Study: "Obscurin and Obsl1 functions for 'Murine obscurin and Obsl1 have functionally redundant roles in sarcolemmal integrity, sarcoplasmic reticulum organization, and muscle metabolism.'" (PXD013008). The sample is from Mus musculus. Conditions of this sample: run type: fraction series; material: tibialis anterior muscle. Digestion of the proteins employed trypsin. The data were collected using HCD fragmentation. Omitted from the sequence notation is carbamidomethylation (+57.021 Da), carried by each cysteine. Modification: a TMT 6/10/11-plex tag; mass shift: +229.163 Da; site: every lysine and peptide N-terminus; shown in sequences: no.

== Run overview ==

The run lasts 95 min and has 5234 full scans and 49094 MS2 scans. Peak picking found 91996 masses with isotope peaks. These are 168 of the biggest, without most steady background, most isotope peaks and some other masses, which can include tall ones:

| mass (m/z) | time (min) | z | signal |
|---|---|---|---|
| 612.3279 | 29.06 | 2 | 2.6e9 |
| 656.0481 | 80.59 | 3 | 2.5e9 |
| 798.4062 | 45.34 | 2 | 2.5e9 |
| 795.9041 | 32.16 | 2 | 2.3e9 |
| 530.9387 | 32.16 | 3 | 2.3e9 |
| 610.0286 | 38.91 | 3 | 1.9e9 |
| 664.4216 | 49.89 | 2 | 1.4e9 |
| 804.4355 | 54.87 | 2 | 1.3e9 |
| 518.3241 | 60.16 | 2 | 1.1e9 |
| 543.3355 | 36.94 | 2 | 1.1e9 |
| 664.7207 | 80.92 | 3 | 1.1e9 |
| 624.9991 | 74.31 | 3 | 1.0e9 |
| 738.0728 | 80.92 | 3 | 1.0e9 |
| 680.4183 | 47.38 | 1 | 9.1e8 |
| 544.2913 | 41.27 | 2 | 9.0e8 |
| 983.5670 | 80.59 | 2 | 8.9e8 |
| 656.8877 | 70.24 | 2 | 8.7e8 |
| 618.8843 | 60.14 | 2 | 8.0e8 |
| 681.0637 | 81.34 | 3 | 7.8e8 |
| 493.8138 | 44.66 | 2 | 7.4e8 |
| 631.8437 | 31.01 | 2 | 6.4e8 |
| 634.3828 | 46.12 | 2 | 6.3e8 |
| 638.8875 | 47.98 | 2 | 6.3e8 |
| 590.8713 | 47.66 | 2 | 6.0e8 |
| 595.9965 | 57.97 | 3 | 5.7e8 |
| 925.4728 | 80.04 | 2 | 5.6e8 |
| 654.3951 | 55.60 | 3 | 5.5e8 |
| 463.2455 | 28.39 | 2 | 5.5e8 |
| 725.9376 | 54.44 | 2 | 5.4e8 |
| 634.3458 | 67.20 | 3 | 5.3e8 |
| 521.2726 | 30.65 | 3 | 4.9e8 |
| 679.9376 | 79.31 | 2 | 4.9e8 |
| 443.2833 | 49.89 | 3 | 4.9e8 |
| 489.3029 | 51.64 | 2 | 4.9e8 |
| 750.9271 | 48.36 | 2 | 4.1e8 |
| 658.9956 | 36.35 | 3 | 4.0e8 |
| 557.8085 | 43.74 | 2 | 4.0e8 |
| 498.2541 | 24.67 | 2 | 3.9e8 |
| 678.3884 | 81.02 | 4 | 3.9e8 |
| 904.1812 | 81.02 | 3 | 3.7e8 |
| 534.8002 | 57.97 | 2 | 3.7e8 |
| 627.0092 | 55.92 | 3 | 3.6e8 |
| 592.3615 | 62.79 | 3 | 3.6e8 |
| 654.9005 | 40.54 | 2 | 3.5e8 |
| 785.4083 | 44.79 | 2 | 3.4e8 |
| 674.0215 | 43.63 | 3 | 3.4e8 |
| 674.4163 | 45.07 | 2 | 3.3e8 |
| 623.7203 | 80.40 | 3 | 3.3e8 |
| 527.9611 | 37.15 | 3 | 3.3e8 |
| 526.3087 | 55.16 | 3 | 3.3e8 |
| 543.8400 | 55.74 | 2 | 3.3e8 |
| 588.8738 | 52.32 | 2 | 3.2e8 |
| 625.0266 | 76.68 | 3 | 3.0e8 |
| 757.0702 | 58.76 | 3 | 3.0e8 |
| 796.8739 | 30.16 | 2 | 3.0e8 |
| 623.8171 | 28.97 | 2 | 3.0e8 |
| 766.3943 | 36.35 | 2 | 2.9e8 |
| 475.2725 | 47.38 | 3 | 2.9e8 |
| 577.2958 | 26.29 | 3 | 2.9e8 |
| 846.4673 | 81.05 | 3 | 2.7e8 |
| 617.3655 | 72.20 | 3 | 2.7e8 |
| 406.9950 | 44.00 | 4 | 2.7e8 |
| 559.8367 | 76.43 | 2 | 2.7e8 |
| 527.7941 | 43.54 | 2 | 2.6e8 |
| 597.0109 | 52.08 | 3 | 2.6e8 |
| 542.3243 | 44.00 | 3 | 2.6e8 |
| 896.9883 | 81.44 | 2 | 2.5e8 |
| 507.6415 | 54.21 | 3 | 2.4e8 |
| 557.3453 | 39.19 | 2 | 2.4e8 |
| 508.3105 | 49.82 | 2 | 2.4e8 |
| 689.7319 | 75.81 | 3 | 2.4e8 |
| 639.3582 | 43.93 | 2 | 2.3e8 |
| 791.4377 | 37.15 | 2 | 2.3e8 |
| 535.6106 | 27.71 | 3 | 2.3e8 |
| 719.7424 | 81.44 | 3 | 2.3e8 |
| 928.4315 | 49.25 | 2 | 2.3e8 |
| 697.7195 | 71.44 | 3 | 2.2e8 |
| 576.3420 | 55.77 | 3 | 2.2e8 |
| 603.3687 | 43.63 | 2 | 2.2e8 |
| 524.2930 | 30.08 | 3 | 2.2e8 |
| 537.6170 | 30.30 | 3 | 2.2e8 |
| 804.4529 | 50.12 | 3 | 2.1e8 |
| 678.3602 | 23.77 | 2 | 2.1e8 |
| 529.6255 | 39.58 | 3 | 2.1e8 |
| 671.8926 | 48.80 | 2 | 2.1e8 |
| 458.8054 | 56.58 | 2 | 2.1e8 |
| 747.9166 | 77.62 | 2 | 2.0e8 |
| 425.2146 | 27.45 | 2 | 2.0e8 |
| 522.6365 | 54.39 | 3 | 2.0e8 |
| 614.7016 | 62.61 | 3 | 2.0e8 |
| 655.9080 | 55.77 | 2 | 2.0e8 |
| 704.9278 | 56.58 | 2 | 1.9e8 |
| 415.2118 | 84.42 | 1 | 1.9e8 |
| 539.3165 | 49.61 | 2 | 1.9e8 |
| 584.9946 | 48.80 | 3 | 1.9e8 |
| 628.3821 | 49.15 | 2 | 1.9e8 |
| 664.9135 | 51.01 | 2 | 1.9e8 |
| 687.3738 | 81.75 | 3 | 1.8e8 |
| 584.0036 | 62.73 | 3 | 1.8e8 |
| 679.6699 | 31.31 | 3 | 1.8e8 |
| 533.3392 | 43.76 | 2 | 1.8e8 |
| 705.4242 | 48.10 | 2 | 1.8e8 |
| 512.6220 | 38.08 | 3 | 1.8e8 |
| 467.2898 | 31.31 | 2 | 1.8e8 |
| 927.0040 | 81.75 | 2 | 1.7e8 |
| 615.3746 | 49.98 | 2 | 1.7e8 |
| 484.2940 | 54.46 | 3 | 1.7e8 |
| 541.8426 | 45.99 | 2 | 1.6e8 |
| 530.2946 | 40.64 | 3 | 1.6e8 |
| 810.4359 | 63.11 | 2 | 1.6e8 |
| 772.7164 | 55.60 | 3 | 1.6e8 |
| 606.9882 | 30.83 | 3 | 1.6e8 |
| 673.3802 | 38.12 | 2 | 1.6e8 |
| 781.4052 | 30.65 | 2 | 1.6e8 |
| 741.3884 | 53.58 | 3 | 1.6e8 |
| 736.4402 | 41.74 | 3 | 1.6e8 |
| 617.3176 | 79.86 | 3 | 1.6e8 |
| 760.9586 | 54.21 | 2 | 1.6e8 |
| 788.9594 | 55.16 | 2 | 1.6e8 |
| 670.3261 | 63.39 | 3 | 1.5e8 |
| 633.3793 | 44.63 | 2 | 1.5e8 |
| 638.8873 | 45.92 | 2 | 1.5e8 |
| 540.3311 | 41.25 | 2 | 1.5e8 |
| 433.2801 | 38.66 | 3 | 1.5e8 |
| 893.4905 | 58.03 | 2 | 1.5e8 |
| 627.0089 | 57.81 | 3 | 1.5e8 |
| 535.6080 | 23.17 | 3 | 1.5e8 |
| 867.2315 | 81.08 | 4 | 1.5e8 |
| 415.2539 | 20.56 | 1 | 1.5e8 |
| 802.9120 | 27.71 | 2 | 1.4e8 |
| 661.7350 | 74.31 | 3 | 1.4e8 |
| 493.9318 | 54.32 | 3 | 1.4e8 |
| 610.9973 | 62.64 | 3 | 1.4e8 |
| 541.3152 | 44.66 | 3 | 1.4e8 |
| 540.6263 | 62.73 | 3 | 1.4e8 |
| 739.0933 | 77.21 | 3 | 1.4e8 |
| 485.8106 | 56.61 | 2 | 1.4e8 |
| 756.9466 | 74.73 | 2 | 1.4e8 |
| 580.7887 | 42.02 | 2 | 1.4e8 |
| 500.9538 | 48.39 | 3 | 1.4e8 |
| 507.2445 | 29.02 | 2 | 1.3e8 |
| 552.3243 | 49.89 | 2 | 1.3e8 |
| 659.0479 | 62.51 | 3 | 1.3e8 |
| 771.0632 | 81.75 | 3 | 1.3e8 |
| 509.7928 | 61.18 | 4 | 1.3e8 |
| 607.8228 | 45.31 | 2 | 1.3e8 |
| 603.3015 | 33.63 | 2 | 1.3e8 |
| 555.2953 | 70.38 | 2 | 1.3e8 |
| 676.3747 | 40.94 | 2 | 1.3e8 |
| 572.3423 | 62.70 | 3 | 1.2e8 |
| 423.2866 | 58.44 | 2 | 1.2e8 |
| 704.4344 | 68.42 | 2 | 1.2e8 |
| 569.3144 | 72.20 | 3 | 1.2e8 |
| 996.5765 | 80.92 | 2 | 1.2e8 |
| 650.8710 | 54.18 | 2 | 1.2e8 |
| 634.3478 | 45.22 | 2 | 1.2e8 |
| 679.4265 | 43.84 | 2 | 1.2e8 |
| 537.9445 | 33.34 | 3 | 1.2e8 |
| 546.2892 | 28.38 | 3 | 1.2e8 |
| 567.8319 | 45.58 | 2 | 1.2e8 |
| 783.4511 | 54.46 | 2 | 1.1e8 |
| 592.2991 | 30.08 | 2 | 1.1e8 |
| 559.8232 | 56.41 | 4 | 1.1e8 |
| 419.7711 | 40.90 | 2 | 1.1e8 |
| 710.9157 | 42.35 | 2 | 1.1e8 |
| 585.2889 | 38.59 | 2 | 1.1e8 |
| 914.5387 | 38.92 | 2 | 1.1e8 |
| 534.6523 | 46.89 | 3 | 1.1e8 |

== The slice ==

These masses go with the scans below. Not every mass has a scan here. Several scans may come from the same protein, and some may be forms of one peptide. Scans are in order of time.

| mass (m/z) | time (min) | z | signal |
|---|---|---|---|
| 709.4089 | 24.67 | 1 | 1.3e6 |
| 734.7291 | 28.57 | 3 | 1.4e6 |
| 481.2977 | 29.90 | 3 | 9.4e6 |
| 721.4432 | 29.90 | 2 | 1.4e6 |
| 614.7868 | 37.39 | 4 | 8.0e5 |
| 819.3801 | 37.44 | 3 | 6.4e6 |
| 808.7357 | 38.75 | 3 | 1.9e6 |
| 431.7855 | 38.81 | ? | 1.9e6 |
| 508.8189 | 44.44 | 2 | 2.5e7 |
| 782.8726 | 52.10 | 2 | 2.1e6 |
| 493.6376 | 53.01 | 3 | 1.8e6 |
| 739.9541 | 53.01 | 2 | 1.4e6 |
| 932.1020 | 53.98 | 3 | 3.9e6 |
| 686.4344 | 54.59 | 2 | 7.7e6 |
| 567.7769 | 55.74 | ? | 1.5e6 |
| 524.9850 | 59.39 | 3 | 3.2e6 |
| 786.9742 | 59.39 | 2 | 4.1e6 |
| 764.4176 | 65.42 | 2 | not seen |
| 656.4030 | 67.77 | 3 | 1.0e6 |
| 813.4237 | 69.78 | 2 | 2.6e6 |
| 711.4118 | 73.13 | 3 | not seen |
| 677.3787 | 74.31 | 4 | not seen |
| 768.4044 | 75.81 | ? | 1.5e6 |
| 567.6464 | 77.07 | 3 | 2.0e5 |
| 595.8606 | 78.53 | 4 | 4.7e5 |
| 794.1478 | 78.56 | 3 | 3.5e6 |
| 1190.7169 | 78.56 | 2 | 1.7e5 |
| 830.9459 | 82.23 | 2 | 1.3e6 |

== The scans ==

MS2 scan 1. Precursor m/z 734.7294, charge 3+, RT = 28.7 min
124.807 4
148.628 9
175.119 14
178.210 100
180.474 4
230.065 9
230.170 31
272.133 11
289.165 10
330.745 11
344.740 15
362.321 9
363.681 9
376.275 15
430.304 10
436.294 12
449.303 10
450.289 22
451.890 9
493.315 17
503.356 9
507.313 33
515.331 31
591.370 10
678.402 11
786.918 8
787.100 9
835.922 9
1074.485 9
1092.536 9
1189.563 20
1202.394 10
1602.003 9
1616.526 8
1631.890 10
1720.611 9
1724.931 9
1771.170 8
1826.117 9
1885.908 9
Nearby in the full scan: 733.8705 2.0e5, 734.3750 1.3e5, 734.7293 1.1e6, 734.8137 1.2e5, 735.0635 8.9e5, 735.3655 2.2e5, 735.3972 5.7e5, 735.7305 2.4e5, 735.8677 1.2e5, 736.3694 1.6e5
Peak identities:
| m/z | ion |
|---|---|
| 175.119 | y1 |
| 230.170 | tag ion |
| 272.133 | y2-17 |
| 289.165 | y2 |
| 344.740 | b2^2 |
| 450.289 | b4^2 |
| 507.313 | b5^2 |
| 515.331 | y4 |
| 786.918 | b10^2 |
| 835.922 | b11-17^2 |
| 1189.563 | y10 |
Potential peptides:
1) KTPNNPSCNTDLINR - almost certain, 99%

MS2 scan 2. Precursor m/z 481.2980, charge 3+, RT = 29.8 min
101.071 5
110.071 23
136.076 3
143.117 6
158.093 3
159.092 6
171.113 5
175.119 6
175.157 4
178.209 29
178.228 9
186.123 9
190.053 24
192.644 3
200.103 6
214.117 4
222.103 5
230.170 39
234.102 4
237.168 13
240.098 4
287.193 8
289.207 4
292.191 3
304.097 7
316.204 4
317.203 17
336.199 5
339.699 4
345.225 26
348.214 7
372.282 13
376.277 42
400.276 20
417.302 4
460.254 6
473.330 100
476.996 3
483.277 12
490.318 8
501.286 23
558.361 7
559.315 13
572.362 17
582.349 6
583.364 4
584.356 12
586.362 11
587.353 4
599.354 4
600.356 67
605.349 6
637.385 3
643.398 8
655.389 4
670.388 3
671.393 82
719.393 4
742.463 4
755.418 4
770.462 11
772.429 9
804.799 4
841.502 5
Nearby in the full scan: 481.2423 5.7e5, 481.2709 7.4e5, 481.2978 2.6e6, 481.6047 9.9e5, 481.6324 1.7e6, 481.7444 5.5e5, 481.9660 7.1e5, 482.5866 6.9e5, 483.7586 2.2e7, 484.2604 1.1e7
Peak identities:
| m/z | ion |
|---|---|
| 101.071 | immonium Q |
| 143.117 | internal-VA-28 |
| 171.113 | internal-VA |
| 200.103 | internal-AQ |
| 230.170 | tag ion |
| 237.168 | y2^2 |
| 289.207 | a1 |
| 317.203 | b1 |
| 376.277 | y1 |
| 473.330 | y2 |
| 483.277 | b3-18 |
| 501.286 | b3 |
| 572.362 | a4 |
| 582.349 | b4-18 |
| 584.356 | y3-17 |
| 600.356 | b4 |
| 643.398 | a5 |
| 671.393 | b5 |
| 742.463 | a6 |
| 770.462 | b6 |
| 841.502 | b7 |
Potential peptides:
1) SPSVAVAQPK - almost certain, 99%

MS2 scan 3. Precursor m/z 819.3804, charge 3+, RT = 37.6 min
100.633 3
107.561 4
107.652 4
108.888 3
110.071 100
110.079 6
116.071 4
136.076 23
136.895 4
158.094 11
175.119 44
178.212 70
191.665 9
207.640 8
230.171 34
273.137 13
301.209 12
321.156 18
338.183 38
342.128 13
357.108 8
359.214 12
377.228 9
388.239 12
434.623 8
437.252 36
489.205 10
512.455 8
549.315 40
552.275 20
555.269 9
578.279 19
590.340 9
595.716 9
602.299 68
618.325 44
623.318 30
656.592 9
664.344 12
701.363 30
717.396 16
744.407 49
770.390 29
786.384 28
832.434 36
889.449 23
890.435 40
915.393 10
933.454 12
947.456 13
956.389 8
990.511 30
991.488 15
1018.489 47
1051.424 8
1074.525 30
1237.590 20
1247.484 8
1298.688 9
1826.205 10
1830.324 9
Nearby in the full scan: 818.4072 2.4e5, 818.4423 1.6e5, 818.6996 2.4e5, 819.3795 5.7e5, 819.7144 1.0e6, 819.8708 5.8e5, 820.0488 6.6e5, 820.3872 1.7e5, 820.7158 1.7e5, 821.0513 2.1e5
Peak identities:
| m/z | ion |
|---|---|
| 110.071 | immonium H |
| 136.076 | immonium Y |
| 158.094 | y1-17 |
| 175.119 | y1 |
| 230.171 | tag ion |
| 301.209 | b1 |
| 342.128 | internal-PED |
| 388.239 | b2 |
| 549.315 | y4 |
| 578.279 | b9^2 |
| 618.325 | b4 |
| 664.344 | y5 |
| 717.396 | b5 |
| 832.434 | b6 |
| 889.449 | b7 |
| 890.435 | y7 |
| 991.488 | y8 |
| 1018.489 | b8 |
| 1074.525 | y9-64 |
| 1237.590 | y10-64 |
Potential peptides:
1) ASTEVDGEHYM(ox)TPEDFVQR - almost certain, 99%

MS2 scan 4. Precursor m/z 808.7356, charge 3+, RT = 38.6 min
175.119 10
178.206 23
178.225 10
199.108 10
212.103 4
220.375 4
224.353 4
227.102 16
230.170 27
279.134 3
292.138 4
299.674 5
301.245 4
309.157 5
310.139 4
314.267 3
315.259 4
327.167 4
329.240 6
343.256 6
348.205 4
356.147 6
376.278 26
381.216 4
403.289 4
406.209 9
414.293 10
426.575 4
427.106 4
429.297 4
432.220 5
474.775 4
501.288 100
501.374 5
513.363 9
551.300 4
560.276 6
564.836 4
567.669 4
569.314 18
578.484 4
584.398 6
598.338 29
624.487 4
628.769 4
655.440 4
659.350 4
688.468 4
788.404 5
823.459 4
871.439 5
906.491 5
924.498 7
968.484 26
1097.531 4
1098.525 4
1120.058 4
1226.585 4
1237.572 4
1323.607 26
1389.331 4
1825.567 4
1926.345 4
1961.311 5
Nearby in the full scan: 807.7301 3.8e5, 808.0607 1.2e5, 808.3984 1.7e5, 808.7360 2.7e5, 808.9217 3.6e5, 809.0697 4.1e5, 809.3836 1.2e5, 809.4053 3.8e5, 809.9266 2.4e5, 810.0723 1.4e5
Peak identities:
| m/z | ion |
|---|---|
| 175.119 | y1 |
| 230.170 | tag ion |
| 301.245 | a1 |
| 309.157 | internal-PQT-18 |
| 310.139 | internal-DPP |
| 327.167 | internal-PQT |
| 329.240 | b1 |
| 356.147 | internal-PEE |
| 432.220 | y4 |
| 501.288 | b3 |
| 560.276 | y5 |
| 598.338 | b4 |
| 659.350 | y6 |
| 788.404 | y7 |
| 823.459 | b6 |
| 906.491 | b7-18 |
| 924.498 | b7 |
| 968.484 | y9-64 |
Potential peptides:
1) VGDPPQTLPEEPM(ox)EVQGAER - almost certain, 99%

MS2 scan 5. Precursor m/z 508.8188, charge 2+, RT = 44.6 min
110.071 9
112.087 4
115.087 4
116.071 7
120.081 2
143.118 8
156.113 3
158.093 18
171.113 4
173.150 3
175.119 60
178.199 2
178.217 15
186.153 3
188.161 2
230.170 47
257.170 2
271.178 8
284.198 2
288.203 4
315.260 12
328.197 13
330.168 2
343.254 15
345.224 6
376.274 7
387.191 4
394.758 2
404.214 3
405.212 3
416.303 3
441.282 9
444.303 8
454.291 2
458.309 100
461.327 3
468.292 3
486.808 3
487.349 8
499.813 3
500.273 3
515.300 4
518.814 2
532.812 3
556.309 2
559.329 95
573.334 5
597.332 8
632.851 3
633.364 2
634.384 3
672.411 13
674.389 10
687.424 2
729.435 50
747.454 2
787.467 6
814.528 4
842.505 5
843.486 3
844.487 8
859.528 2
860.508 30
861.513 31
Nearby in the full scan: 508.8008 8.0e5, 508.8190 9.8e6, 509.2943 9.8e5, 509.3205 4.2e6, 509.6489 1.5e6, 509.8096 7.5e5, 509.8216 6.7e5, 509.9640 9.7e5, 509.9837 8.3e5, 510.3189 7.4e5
Peak identities:
| m/z | ion |
|---|---|
| 112.087 | immonium R-17 |
| 143.118 | internal-IG-28 |
| 158.093 | y1-17 |
| 171.113 | internal-IG |
| 175.119 | y1 |
| 230.170 | tag ion |
| 271.178 | y2-17 |
| 284.198 | internal-IGI |
| 288.203 | y2 |
| 315.260 | a1 |
| 328.197 | y3-17 |
| 330.168 | internal-TDI |
| 343.254 | b1 |
| 345.224 | y3 |
| 416.303 | a2 |
| 441.282 | y4-17 |
| 444.303 | b2 |
| 458.309 | y4 |
| 499.813 | parent-18^2 |
| 556.309 | y5-17 |
| 559.329 | b3 |
| 573.334 | y5 |
| 672.411 | b4 |
| 674.389 | y6 |
| 729.435 | b5 |
Potential peptides:
1) LTDIGIR - almost certain, 98%

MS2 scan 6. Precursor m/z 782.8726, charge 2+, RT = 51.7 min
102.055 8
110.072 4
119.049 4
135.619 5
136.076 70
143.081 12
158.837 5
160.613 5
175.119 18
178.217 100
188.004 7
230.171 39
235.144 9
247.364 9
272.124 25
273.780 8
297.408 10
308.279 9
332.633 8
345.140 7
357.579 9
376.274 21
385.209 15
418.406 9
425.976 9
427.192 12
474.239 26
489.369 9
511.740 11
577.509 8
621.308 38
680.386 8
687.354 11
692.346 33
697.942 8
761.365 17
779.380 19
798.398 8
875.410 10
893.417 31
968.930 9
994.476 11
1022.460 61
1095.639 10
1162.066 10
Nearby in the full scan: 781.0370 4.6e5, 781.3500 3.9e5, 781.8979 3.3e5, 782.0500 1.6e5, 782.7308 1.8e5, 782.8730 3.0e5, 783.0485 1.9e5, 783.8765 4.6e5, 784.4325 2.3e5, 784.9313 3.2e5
Peak identities:
| m/z | ion |
|---|---|
| 102.055 | immonium E |
| 136.076 | immonium Y |
| 230.171 | tag ion |
| 345.140 | y2 |
| 474.239 | b2 |
| 621.308 | b3 |
| 692.346 | b4 |
| 761.365 | b5-18 |
| 779.380 | b5 |
| 875.410 | b6-18 |
| 893.417 | b6 |
| 1022.460 | b7 |
Potential peptides:
1) EDFASNEVVYY - almost certain, 99%

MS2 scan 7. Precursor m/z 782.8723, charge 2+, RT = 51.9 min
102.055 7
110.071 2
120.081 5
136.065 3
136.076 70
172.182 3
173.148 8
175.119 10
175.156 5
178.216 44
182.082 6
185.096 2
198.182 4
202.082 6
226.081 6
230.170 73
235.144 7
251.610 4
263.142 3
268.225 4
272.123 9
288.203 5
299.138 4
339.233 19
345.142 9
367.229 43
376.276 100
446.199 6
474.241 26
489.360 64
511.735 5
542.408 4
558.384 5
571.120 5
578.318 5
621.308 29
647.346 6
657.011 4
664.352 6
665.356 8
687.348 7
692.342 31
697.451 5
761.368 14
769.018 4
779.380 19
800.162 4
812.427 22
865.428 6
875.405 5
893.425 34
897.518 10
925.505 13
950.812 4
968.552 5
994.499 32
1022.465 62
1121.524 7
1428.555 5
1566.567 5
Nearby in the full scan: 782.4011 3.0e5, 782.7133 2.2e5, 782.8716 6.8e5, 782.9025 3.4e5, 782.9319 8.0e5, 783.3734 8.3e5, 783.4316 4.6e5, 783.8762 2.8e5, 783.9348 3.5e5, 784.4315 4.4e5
The same precursor as scan 6 and at about the same time. Recurring here: scan 6's b2, b3, b4, b5, b6, b7 and y2.
Peak identities:
| m/z | ion |
|---|---|
| 102.055 | immonium E |
| 120.081 | immonium F |
| 136.076 | immonium Y |
| 182.082 | y1 |
| 230.170 | tag ion |
| 345.142 | y2 |
| 474.241 | b2 |
| 621.308 | b3 |
| 664.352 | a4 |
| 692.342 | b4 |
| 761.368 | b5-18 |
| 779.380 | b5 |
| 865.428 | a6 |
| 875.405 | b6-18 |
| 893.425 | b6 |
| 1022.465 | b7 |
| 1121.524 | b8 |
Potential peptides:
1) EDFASNEVVYY - almost certain, 99%

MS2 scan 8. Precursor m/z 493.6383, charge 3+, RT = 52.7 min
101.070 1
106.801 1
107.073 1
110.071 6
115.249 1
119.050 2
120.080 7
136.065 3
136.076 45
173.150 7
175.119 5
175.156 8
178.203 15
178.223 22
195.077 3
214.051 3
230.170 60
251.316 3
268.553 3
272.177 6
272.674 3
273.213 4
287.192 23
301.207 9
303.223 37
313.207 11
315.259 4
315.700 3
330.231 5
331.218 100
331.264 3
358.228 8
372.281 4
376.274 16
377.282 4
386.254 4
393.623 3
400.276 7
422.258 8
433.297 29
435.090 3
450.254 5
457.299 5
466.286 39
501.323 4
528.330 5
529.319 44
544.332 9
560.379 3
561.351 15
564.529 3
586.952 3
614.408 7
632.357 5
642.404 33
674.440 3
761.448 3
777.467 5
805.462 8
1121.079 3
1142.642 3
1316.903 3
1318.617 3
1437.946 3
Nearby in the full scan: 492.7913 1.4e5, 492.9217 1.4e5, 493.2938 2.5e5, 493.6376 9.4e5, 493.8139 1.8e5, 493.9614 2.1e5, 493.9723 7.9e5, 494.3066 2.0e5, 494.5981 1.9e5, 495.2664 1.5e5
Peak identities:
| m/z | ion |
|---|---|
| 101.070 | immonium Q |
| 136.076 | immonium Y |
| 230.170 | tag ion |
| 273.213 | a1 |
| 301.207 | b1 |
| 372.281 | a2 |
| 376.274 | y1 |
| 400.276 | b2 |
| 433.297 | y2 |
| 501.323 | a3 |
| 529.319 | b3 |
| 544.332 | y3-17 |
| 561.351 | y3 |
| 614.408 | a4 |
| 642.404 | b4 |
| 674.440 | y4 |
| 777.467 | a5 |
| 805.462 | b5 |
Potential peptides:
1) AVELYIQGK - almost certain, 99%

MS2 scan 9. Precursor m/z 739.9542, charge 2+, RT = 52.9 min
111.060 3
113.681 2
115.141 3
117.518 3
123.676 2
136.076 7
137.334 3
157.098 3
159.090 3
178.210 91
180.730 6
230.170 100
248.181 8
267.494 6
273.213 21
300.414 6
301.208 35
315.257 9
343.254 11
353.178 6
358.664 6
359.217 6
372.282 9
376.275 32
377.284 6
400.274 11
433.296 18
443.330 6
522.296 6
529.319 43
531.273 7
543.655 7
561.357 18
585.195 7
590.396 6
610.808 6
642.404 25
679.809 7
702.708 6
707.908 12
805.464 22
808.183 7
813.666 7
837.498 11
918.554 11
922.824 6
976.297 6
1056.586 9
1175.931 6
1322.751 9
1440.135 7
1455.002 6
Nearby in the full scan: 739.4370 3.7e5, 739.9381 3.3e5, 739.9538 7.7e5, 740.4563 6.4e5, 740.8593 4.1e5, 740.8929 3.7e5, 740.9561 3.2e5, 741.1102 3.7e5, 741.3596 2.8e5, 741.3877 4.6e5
Same neutral mass as scan 8, at another charge and at about the same time. Recurring here: scan 8's b1, b2, b3, b4, b5, y1, y2 and y3.
Peak identities:
| m/z | ion |
|---|---|
| 136.076 | immonium Y |
| 230.170 | tag ion |
| 273.213 | a1 |
| 301.208 | b1 |
| 372.282 | a2 |
| 376.275 | y1 |
| 400.274 | b2 |
| 433.296 | y2 |
| 529.319 | b3 |
| 561.357 | y3 |
| 642.404 | b4 |
| 805.464 | b5 |
| 837.498 | y5 |
| 918.554 | b6 |
Potential peptides:
1) AVELYIQGK - almost certain, 99%

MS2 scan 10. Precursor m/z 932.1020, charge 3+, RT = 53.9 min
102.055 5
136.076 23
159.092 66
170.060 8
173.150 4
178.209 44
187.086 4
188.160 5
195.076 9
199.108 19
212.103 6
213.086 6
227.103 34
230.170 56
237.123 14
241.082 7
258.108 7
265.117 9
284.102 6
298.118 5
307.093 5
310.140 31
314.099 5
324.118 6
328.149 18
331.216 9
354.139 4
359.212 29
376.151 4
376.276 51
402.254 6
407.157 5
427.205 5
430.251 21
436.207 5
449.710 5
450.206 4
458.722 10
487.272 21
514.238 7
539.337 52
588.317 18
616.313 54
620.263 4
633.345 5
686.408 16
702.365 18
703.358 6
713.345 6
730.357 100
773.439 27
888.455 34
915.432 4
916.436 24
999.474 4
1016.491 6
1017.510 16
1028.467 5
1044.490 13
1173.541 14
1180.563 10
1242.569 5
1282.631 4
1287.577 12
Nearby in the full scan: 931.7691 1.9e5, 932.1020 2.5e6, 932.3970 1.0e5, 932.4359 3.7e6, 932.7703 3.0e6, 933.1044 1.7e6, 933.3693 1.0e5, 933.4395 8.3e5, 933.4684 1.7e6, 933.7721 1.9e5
Peak identities:
| m/z | ion |
|---|---|
| 102.055 | immonium E |
| 136.076 | immonium Y |
| 159.092 | immonium W |
| 199.108 | internal-PE-28 |
| 212.103 | internal-NP |
| 227.103 | internal-PE |
| 230.170 | tag ion |
| 237.123 | internal-TY-28 |
| 258.108 | internal-QE |
| 265.117 | internal-TY |
| 310.140 | internal-PET-18 |
| 328.149 | internal-PET |
| 331.216 | a1 |
| 359.212 | b1 |
| 376.276 | y1 |
| 402.254 | a2 |
| 430.251 | b2 |
| 487.272 | b3 |
| 539.337 | y2 |
| 588.317 | a4 |
| 616.313 | b4 |
| 686.408 | y3 |
| 702.365 | a5 |
| 730.357 | b5 |
| 773.439 | y4 |
| 888.455 | y5 |
| 916.436 | b6 |
| 1017.510 | y6 |
| 1044.490 | b7 |
| 1173.541 | b8 |
| 1180.563 | y7 |
| 1287.577 | b9 |
Potential peptides:
1) EAGENWQENPETYEDSFYK - almost certain, 99%

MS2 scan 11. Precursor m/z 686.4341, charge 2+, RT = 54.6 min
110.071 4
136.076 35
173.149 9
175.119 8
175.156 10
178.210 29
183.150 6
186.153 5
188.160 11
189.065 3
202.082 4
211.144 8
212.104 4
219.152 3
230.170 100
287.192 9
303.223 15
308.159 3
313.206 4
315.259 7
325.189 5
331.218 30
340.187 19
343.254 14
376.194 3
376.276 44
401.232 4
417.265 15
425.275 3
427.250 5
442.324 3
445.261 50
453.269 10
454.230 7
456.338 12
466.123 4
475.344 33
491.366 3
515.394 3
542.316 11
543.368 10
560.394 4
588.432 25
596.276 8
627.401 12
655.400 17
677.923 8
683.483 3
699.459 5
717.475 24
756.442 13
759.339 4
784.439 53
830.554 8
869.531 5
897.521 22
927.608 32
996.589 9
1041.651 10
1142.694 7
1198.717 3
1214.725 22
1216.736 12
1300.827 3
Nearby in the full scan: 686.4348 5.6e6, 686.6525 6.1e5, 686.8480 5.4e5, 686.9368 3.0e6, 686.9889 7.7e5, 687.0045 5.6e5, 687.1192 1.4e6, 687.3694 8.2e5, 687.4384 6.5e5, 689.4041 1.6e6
Peak identities:
| m/z | ion |
|---|---|
| 183.150 | internal-PL-28 |
| 211.144 | internal-PL |
| 212.104 | internal-NP |
| 230.170 | tag ion |
| 303.223 | a1 |
| 325.189 | internal-NPL |
| 331.218 | b1 |
| 340.187 | internal-PLE |
| 376.276 | y1 |
| 417.265 | a2 |
| 427.250 | b2-18 |
| 445.261 | b2 |
| 453.269 | internal-PLEI |
| 454.230 | internal-NPLE |
| 475.344 | y2 |
| 542.316 | b3 |
| 588.432 | y3 |
| 627.401 | a4 |
| 655.400 | b4 |
| 677.923 | parent-17^2 |
| 699.459 | y4-18 |
| 717.475 | y4 |
| 756.442 | a5 |
| 784.439 | b5 |
| 830.554 | y5 |
| 869.531 | a6 |
| 897.521 | b6 |
| 927.608 | y6 |
| 996.589 | b7 |
| 1041.651 | y7 |
Potential peptides:
1) TNPLEIVK - almost certain, 99%

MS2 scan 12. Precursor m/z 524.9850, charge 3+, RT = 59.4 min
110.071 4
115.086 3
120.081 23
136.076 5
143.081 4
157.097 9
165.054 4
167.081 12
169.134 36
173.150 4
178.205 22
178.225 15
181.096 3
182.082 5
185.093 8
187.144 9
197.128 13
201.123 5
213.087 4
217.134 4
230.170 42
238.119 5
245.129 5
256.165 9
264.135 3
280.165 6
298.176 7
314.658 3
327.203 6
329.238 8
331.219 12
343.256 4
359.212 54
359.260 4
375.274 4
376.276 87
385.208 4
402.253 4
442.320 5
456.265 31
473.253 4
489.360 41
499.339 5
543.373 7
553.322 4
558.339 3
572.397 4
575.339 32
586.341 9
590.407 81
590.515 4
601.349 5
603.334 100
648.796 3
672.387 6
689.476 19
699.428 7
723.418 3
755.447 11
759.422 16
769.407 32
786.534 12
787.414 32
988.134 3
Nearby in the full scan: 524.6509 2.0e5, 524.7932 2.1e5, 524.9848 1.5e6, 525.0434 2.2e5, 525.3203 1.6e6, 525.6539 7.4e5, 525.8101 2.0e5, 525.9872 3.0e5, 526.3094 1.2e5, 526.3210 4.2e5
Peak identities:
| m/z | ion |
|---|---|
| 120.081 | immonium F |
| 157.097 | internal-PS-28 |
| 167.081 | internal-PS-18 |
| 169.134 | internal-PV-28 |
| 185.093 | internal-PS |
| 197.128 | internal-PV |
| 201.123 | internal-VT |
| 217.134 | internal-PF-28 |
| 230.170 | tag ion |
| 245.129 | internal-PF |
| 280.165 | internal-PVT-18 |
| 298.176 | internal-PVT |
| 331.219 | a1 |
| 359.212 | b1 |
| 376.276 | y1 |
| 385.208 | internal-SPVT |
| 456.265 | b2 |
| 489.360 | y2 |
| 572.397 | y3-18 |
| 575.339 | a3 |
| 590.407 | y3 |
| 603.334 | b3 |
| 689.476 | y4 |
| 759.422 | a5 |
| 769.407 | b5-18 |
| 786.534 | y5 |
| 787.414 | b5 |
Potential peptides:
1) EPFPSPVTIK - almost certain, 99%

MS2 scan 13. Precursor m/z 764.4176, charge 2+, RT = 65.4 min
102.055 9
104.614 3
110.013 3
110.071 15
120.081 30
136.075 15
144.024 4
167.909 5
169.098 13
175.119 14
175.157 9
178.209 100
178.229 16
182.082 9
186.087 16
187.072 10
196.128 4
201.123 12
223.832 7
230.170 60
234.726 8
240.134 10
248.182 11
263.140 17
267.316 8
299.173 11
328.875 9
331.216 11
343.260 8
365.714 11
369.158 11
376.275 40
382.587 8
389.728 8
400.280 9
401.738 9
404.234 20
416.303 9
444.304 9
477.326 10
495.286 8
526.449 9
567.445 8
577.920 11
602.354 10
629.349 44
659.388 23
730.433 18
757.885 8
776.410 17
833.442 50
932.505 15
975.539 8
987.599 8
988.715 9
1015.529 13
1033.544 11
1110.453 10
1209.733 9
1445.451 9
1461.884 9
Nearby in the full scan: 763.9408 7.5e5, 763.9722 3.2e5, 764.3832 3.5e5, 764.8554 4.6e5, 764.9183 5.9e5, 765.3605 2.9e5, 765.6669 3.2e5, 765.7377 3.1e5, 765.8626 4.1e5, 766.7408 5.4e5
Peak identities:
| m/z | ion |
|---|---|
| 120.081 | immonium F |
| 136.075 | immonium Y |
| 182.082 | y1 |
| 230.170 | tag ion |
| 404.234 | b2 |
| 495.286 | y4 |
| 629.349 | b4 |
| 776.410 | b5 |
| 833.442 | b6 |
| 932.505 | b7 |
| 1015.529 | b8-18 |
| 1033.544 | b8 |
Potential peptides:
1) SSPQFGVTLVTY - almost certain, 99%

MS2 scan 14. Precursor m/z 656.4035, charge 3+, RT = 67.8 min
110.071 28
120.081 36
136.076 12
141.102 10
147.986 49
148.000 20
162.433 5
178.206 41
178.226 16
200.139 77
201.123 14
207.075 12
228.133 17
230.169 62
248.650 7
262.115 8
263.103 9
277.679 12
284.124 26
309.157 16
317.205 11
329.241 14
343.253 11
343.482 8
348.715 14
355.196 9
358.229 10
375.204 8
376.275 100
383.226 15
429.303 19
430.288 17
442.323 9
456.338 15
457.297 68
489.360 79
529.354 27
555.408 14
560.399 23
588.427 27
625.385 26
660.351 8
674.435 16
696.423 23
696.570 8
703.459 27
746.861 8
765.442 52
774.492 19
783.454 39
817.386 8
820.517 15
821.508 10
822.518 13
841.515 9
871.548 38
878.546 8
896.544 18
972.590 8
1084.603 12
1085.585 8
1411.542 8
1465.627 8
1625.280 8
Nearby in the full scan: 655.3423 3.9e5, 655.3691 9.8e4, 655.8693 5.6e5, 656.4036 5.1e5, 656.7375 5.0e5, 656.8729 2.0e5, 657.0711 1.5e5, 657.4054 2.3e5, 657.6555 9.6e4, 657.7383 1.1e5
Peak identities:
| m/z | ion |
|---|---|
| 201.123 | internal-SL |
| 230.169 | tag ion |
| 284.124 | internal-PAD |
| 358.229 | b2 |
| 376.275 | y1 |
| 429.303 | a3 |
| 457.297 | b3 |
| 489.360 | y2 |
| 588.427 | y3 |
| 625.385 | b5 |
| 696.423 | b6 |
| 703.459 | y4 |
| 765.442 | b7-18 |
| 774.492 | y5 |
| 783.454 | b7 |
| 871.548 | y6 |
| 896.544 | b8 |
| 972.590 | y7 |
Potential peptides:
1) AGVPAASLVTPADVIK - almost certain, 99%

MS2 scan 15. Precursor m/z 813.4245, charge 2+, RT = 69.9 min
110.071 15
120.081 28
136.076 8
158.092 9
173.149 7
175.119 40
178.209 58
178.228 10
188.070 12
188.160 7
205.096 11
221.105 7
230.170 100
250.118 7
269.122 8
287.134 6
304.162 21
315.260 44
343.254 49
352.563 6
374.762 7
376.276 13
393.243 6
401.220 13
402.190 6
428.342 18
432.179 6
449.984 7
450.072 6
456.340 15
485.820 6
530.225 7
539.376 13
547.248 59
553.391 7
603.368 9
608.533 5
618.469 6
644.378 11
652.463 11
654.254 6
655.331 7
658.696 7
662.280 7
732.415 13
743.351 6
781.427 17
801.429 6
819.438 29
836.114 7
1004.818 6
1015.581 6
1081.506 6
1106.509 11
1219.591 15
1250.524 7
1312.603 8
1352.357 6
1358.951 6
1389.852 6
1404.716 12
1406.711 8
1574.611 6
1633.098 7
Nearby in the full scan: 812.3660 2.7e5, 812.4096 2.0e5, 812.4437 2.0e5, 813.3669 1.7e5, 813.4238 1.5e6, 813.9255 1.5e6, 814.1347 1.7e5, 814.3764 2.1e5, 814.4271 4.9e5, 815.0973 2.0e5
Peak identities:
| m/z | ion |
|---|---|
| 120.081 | immonium F |
| 158.092 | y1-17 |
| 175.119 | y1 |
| 230.170 | tag ion |
| 287.134 | y2-17 |
| 304.162 | y2 |
| 315.260 | a1 |
| 343.254 | b1 |
| 428.342 | a2 |
| 456.340 | b2 |
| 530.225 | y5-17 |
| 539.376 | b3-64 |
| 547.248 | y5 |
| 603.368 | b3 |
| 652.463 | b4-64 |
| 662.280 | y6 |
| 781.427 | parent-64^2 |
| 1106.509 | y10-64 |
| 1219.591 | y11-64 |
Potential peptides:
1) IIM(ox)LFTDGGEER - almost certain, 99%

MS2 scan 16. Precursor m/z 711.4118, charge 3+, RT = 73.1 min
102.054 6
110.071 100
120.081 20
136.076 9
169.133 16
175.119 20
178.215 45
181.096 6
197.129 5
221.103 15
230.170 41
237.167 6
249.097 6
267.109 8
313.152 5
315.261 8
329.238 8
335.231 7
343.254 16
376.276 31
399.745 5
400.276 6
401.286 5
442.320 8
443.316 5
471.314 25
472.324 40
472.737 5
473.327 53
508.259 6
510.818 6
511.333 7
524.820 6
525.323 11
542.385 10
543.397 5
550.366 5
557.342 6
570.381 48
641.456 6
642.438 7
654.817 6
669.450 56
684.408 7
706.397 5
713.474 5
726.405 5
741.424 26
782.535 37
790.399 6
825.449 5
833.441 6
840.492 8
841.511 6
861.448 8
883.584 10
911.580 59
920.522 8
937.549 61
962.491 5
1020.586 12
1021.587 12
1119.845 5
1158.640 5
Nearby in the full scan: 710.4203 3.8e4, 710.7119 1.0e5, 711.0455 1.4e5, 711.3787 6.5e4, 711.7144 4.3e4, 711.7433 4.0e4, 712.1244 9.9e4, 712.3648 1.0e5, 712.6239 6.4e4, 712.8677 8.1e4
Peak identities:
| m/z | ion |
|---|---|
| 102.054 | immonium E |
| 110.071 | immonium H |
| 169.133 | internal-PV-28 |
| 175.119 | y1 |
| 197.129 | internal-PV |
| 230.170 | tag ion |
| 249.097 | internal-EH-18 |
| 267.109 | internal-EH |
| 315.261 | a1 |
| 343.254 | b1 |
| 401.286 | y3 |
| 443.316 | a2 |
| 471.314 | b2 |
| 472.324 | y4 |
| 524.820 | b7^2 |
| 542.385 | a3 |
| 570.381 | b3 |
| 641.456 | a4 |
| 669.450 | b4 |
| 684.408 | y6 |
| 741.424 | y7 |
| 782.535 | b5 |
| 840.492 | y8 |
| 883.584 | a6 |
| 911.580 | b6 |
| 920.522 | y9-17 |
| 937.549 | y9 |
| 1020.586 | y10-64 |
| 1021.587 | y10-64 13C |
Potential peptides:
1) LQVVLEHM(ox)PVGPDAILR - almost certain, 99%

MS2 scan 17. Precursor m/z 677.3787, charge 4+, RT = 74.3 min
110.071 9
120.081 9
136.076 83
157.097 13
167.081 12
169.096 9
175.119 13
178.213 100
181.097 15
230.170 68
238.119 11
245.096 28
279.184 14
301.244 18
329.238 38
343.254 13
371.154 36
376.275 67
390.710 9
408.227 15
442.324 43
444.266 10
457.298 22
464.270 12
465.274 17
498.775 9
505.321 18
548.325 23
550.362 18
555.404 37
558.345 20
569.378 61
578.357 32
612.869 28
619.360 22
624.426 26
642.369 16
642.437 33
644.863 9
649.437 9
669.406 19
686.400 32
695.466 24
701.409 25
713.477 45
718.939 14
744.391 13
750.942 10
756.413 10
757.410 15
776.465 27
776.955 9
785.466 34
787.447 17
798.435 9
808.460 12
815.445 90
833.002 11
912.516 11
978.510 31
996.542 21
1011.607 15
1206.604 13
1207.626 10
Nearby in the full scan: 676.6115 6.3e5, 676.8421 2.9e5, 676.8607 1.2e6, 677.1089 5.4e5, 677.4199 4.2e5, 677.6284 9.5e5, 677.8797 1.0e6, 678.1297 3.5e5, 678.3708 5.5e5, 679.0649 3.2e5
Peak identities:
| m/z | ion |
|---|---|
| 136.076 | immonium Y |
| 230.170 | tag ion |
| 343.254 | b1 |
| 376.275 | y1 |
| 457.298 | b2 |
| 548.325 | y3 |
| 558.345 | b3 |
| 612.869 | y10-64^2 |
| 619.360 | y4 |
| 644.863 | y10^2 |
| 669.406 | y11-64^2 |
| 686.400 | b4 |
| 701.409 | y11^2 |
| 718.939 | y12-64^2 |
| 750.942 | y12^2 |
| 787.447 | a5 |
| 808.460 | y13^2 |
| 815.445 | b5 |
| 978.510 | b6 |
| 1011.607 | y8-64 |
Potential peptides:
1) INTQEYLDVLGRPM(ox)VLAGDK - almost certain, 99%

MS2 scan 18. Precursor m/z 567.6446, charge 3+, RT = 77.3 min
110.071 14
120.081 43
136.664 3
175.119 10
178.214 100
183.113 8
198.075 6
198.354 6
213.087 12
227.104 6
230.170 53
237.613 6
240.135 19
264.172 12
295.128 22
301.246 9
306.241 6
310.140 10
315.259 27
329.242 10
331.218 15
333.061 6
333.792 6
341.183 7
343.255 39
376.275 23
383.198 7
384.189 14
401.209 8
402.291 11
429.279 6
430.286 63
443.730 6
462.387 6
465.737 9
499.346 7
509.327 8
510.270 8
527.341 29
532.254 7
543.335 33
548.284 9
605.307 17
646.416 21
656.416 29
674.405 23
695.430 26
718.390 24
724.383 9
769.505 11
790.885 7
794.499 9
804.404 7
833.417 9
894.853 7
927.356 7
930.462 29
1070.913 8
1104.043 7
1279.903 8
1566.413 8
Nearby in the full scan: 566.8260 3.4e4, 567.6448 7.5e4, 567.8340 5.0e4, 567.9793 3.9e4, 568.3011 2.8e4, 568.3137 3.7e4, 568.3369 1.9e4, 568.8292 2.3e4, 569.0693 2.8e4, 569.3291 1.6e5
Peak identities:
| m/z | ion |
|---|---|
| 120.081 | immonium F |
| 175.119 | y1 |
| 230.170 | tag ion |
| 310.140 | internal-PPD |
| 315.259 | a1 |
| 343.255 | b1 |
| 383.198 | y3-18 |
| 384.189 | y3-17 |
| 401.209 | y3 |
| 465.737 | y8^2 |
| 499.346 | a3 |
| 509.327 | b3-18 |
| 527.341 | b3 |
| 548.284 | y4 |
| 605.307 | y5 |
| 646.416 | a4 |
| 674.405 | b4 |
| 718.390 | y6 |
| 833.417 | y7 |
| 930.462 | y8 |
Potential peptides:
1) IPSFPPDLGFPER - almost certain, 99%

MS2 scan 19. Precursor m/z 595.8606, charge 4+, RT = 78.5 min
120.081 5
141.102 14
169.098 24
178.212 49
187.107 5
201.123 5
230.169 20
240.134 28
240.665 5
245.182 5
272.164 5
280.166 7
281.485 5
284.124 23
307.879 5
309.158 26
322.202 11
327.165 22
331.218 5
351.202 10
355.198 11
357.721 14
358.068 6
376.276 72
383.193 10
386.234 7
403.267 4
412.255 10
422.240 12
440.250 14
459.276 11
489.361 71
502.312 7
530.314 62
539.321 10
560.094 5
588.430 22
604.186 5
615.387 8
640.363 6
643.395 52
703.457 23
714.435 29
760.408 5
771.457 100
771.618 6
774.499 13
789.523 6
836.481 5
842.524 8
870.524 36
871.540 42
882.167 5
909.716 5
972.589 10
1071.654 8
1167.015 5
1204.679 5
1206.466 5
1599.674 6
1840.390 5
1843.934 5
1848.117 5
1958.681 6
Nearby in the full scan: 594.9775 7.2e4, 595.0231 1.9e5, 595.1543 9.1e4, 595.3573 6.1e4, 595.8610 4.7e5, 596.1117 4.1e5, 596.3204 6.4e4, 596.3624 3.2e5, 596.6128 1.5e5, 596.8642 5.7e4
Against scan 14, the neutral mass is about 413.22 Da heavier. The peaks in common include scan 14's y1, y2, y3, y4, y5, y6 and y7. Shifted by that mass: that scan's b2 to 771.457 (b7 here), b3 to 870.524 (b8 here).
Peak identities:
| m/z | ion |
|---|---|
| 141.102 | internal-PA-28 |
| 169.098 | internal-PA |
| 201.123 | internal-SL |
| 230.169 | tag ion |
| 240.134 | internal-PAA |
| 245.182 | y2^2 |
| 284.124 | internal-PAD |
| 327.165 | internal-PAAS |
| 331.218 | b1 |
| 376.276 | y1 |
| 383.193 | internal-PADV |
| 440.250 | internal-PAASL |
| 459.276 | b3 |
| 489.361 | y2 |
| 530.314 | b4 |
| 539.321 | internal-PAASLV |
| 588.430 | y3 |
| 643.395 | b5 |
| 703.457 | y4 |
| 714.435 | b6 |
| 771.457 | b7 |
| 774.499 | y5 |
| 870.524 | b8 |
| 871.540 | y6 |
| 972.589 | y7 |
| 1071.654 | y8 |
Potential peptides:
1) TAGALAGVPAASLVTPADVIK - almost certain, 99%

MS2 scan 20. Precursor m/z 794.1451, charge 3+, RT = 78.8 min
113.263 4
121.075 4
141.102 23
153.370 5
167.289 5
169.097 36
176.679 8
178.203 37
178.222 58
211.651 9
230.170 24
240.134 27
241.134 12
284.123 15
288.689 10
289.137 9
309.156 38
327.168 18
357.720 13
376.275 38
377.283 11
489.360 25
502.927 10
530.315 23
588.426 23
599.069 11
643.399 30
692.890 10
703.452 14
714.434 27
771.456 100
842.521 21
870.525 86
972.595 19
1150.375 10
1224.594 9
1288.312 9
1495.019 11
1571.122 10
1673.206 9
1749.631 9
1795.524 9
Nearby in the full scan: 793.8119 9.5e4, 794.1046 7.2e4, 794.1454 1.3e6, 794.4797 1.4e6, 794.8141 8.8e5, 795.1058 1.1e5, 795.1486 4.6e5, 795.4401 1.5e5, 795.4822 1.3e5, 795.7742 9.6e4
The same neutral mass as scan 19, at another charge and at about the same time. The peaks in common include scan 19's b6, b7, b8, y1, y2, y3, y4 and y7.
Peak identities:
| m/z | ion |
|---|---|
| 141.102 | internal-PA-28 |
| 169.097 | internal-PA |
| 230.170 | tag ion |
| 240.134 | internal-PAA |
| 284.123 | internal-PAD |
| 327.168 | internal-PAAS |
| 376.275 | y1 |
| 489.360 | y2 |
| 530.315 | b4 |
| 588.426 | y3 |
| 643.399 | b5 |
| 703.452 | y4 |
| 714.434 | b6 |
| 771.456 | b7 |
| 870.525 | b8 |
| 972.595 | y7 |
Potential peptides:
1) TAGALAGVPAASLVTPADVIK - almost certain, 99%

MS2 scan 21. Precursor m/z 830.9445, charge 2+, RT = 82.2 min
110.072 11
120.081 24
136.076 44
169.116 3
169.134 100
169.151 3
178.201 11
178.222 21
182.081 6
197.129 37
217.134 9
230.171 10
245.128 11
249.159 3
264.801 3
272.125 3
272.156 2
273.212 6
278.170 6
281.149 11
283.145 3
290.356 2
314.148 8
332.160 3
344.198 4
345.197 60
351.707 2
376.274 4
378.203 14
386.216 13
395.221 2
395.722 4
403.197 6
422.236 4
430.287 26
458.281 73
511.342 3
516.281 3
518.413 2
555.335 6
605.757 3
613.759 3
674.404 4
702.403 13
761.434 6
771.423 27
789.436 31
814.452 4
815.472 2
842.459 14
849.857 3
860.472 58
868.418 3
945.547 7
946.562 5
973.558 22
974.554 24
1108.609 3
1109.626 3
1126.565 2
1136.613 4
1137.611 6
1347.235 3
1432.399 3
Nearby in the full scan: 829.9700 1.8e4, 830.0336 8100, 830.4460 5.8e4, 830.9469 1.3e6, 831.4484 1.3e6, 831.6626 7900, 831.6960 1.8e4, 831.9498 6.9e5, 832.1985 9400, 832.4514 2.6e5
Peak identities:
| m/z | ion |
|---|---|
| 120.081 | immonium F |
| 136.076 | immonium Y |
| 169.134 | internal-PV-28 |
| 182.081 | y1 |
| 197.129 | internal-PV |
| 217.134 | internal-PF-28 |
| 230.171 | tag ion |
| 245.128 | internal-PF |
| 281.149 | y2 |
| 314.148 | internal-PFS-18 |
| 332.160 | internal-PFS |
| 344.198 | internal-FPV |
| 345.197 | b1 |
| 378.203 | y3 |
| 403.197 | internal-PFSA |
| 430.287 | a2 |
| 458.281 | b2 |
| 516.281 | internal-PFSAI |
| 555.335 | b3 |
| 674.404 | a4 |
| 702.403 | b4 |
| 771.423 | b5-18 |
| 789.436 | b5 |
| 842.459 | b6-18 |
| 860.472 | b6 |
| 973.558 | b7 |
| 974.554 | b7 13C |
| 1136.613 | b8 |
Potential peptides:
1) DIPFSAIYFPVY - almost certain, 99%

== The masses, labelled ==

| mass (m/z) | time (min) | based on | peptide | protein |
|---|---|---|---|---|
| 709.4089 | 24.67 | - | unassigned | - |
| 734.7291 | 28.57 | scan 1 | KTPNNPSCNTDLINR | Cacna2d1 |
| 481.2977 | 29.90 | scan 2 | SPSVAVAQPK | Slc25a12 |
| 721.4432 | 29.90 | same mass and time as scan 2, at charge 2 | SPSVAVAQPK | Slc25a12 |
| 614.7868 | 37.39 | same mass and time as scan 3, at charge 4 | ASTEVDGEHYM(ox)TPEDFVQR | Slc25a12 |
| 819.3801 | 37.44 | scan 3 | ASTEVDGEHYM(ox)TPEDFVQR | Slc25a12 |
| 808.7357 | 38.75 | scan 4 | VGDPPQTLPEEPM(ox)EVQGAER | Bag6 |
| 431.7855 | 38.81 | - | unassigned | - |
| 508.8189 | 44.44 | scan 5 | LTDIGIR | a variant or close relative of Acadl |
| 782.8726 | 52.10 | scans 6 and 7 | EDFASNEVVYY | Cacna2d1 |
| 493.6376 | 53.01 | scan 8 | AVELYIQGK | Cacna2d1 |
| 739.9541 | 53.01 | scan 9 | AVELYIQGK | Cacna2d1 |
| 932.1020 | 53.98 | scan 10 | EAGENWQENPETYEDSFYK | Cacna2d1 |
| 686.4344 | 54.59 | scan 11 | TNPLEIVK | Slc25a12 (or a close relative) |
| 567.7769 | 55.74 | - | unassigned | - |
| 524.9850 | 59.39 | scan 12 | EPFPSPVTIK | Cacna2d1 |
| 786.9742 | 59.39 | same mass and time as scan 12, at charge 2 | EPFPSPVTIK | Cacna2d1 |
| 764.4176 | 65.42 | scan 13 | SSPQFGVTLVTY | Slc25a12 |
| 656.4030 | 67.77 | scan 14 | AGVPAASLVTPADVIK | Slc25a12 |
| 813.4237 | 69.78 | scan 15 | IIM(ox)LFTDGGEER | Cacna2d1 |
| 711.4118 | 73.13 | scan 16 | LQVVLEHM(ox)PVGPDAILR | Bag6 |
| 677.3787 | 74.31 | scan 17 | INTQEYLDVLGRPM(ox)VLAGDK | Cacna2d1 |
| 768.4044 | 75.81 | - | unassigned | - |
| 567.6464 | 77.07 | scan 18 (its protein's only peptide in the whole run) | IPSFPPDLGFPER | Ndufb7 (rests on one peptide) |
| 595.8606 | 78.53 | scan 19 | TAGALAGVPAASLVTPADVIK | Slc25a12 |
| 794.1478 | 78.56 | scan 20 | TAGALAGVPAASLVTPADVIK | Slc25a12 |
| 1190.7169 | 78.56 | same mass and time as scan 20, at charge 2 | TAGALAGVPAASLVTPADVIK | Slc25a12 |
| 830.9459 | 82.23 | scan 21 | DIPFSAIYFPVY | Slc25a12 |

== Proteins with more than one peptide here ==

- Scans 1, 6, 7, 8, 9, 10, 12, 15 and 17: 7 peptides of Voltage-dependent calcium channel subunit alpha-2/delta-1 (Cacna2d1, O08532). These scans cover residues 25-34, 115-125, 357-368, 421-440, 690-704, 747-765 and 797-805 of its 1103 residues.
- Scans 2, 3, 11, 13, 14, 19, 20 and 21: 7 peptides of Electrogenic aspartate/glutamate antiporter SLC25A12, mitochondrial (Slc25a12, Q8BH59). These scans cover residues 24-42, 444-451, 491-502, 523-543, 587-598 and 662-671 of its 677 residues. 1 of the peptides could also come from a close relative.
- Scans 4 and 16: 2 peptides of Large proline-rich protein BAG6 (Bag6, Q9Z1R2). These scans cover residues 944-960 and 965-984 of its 1154 residues.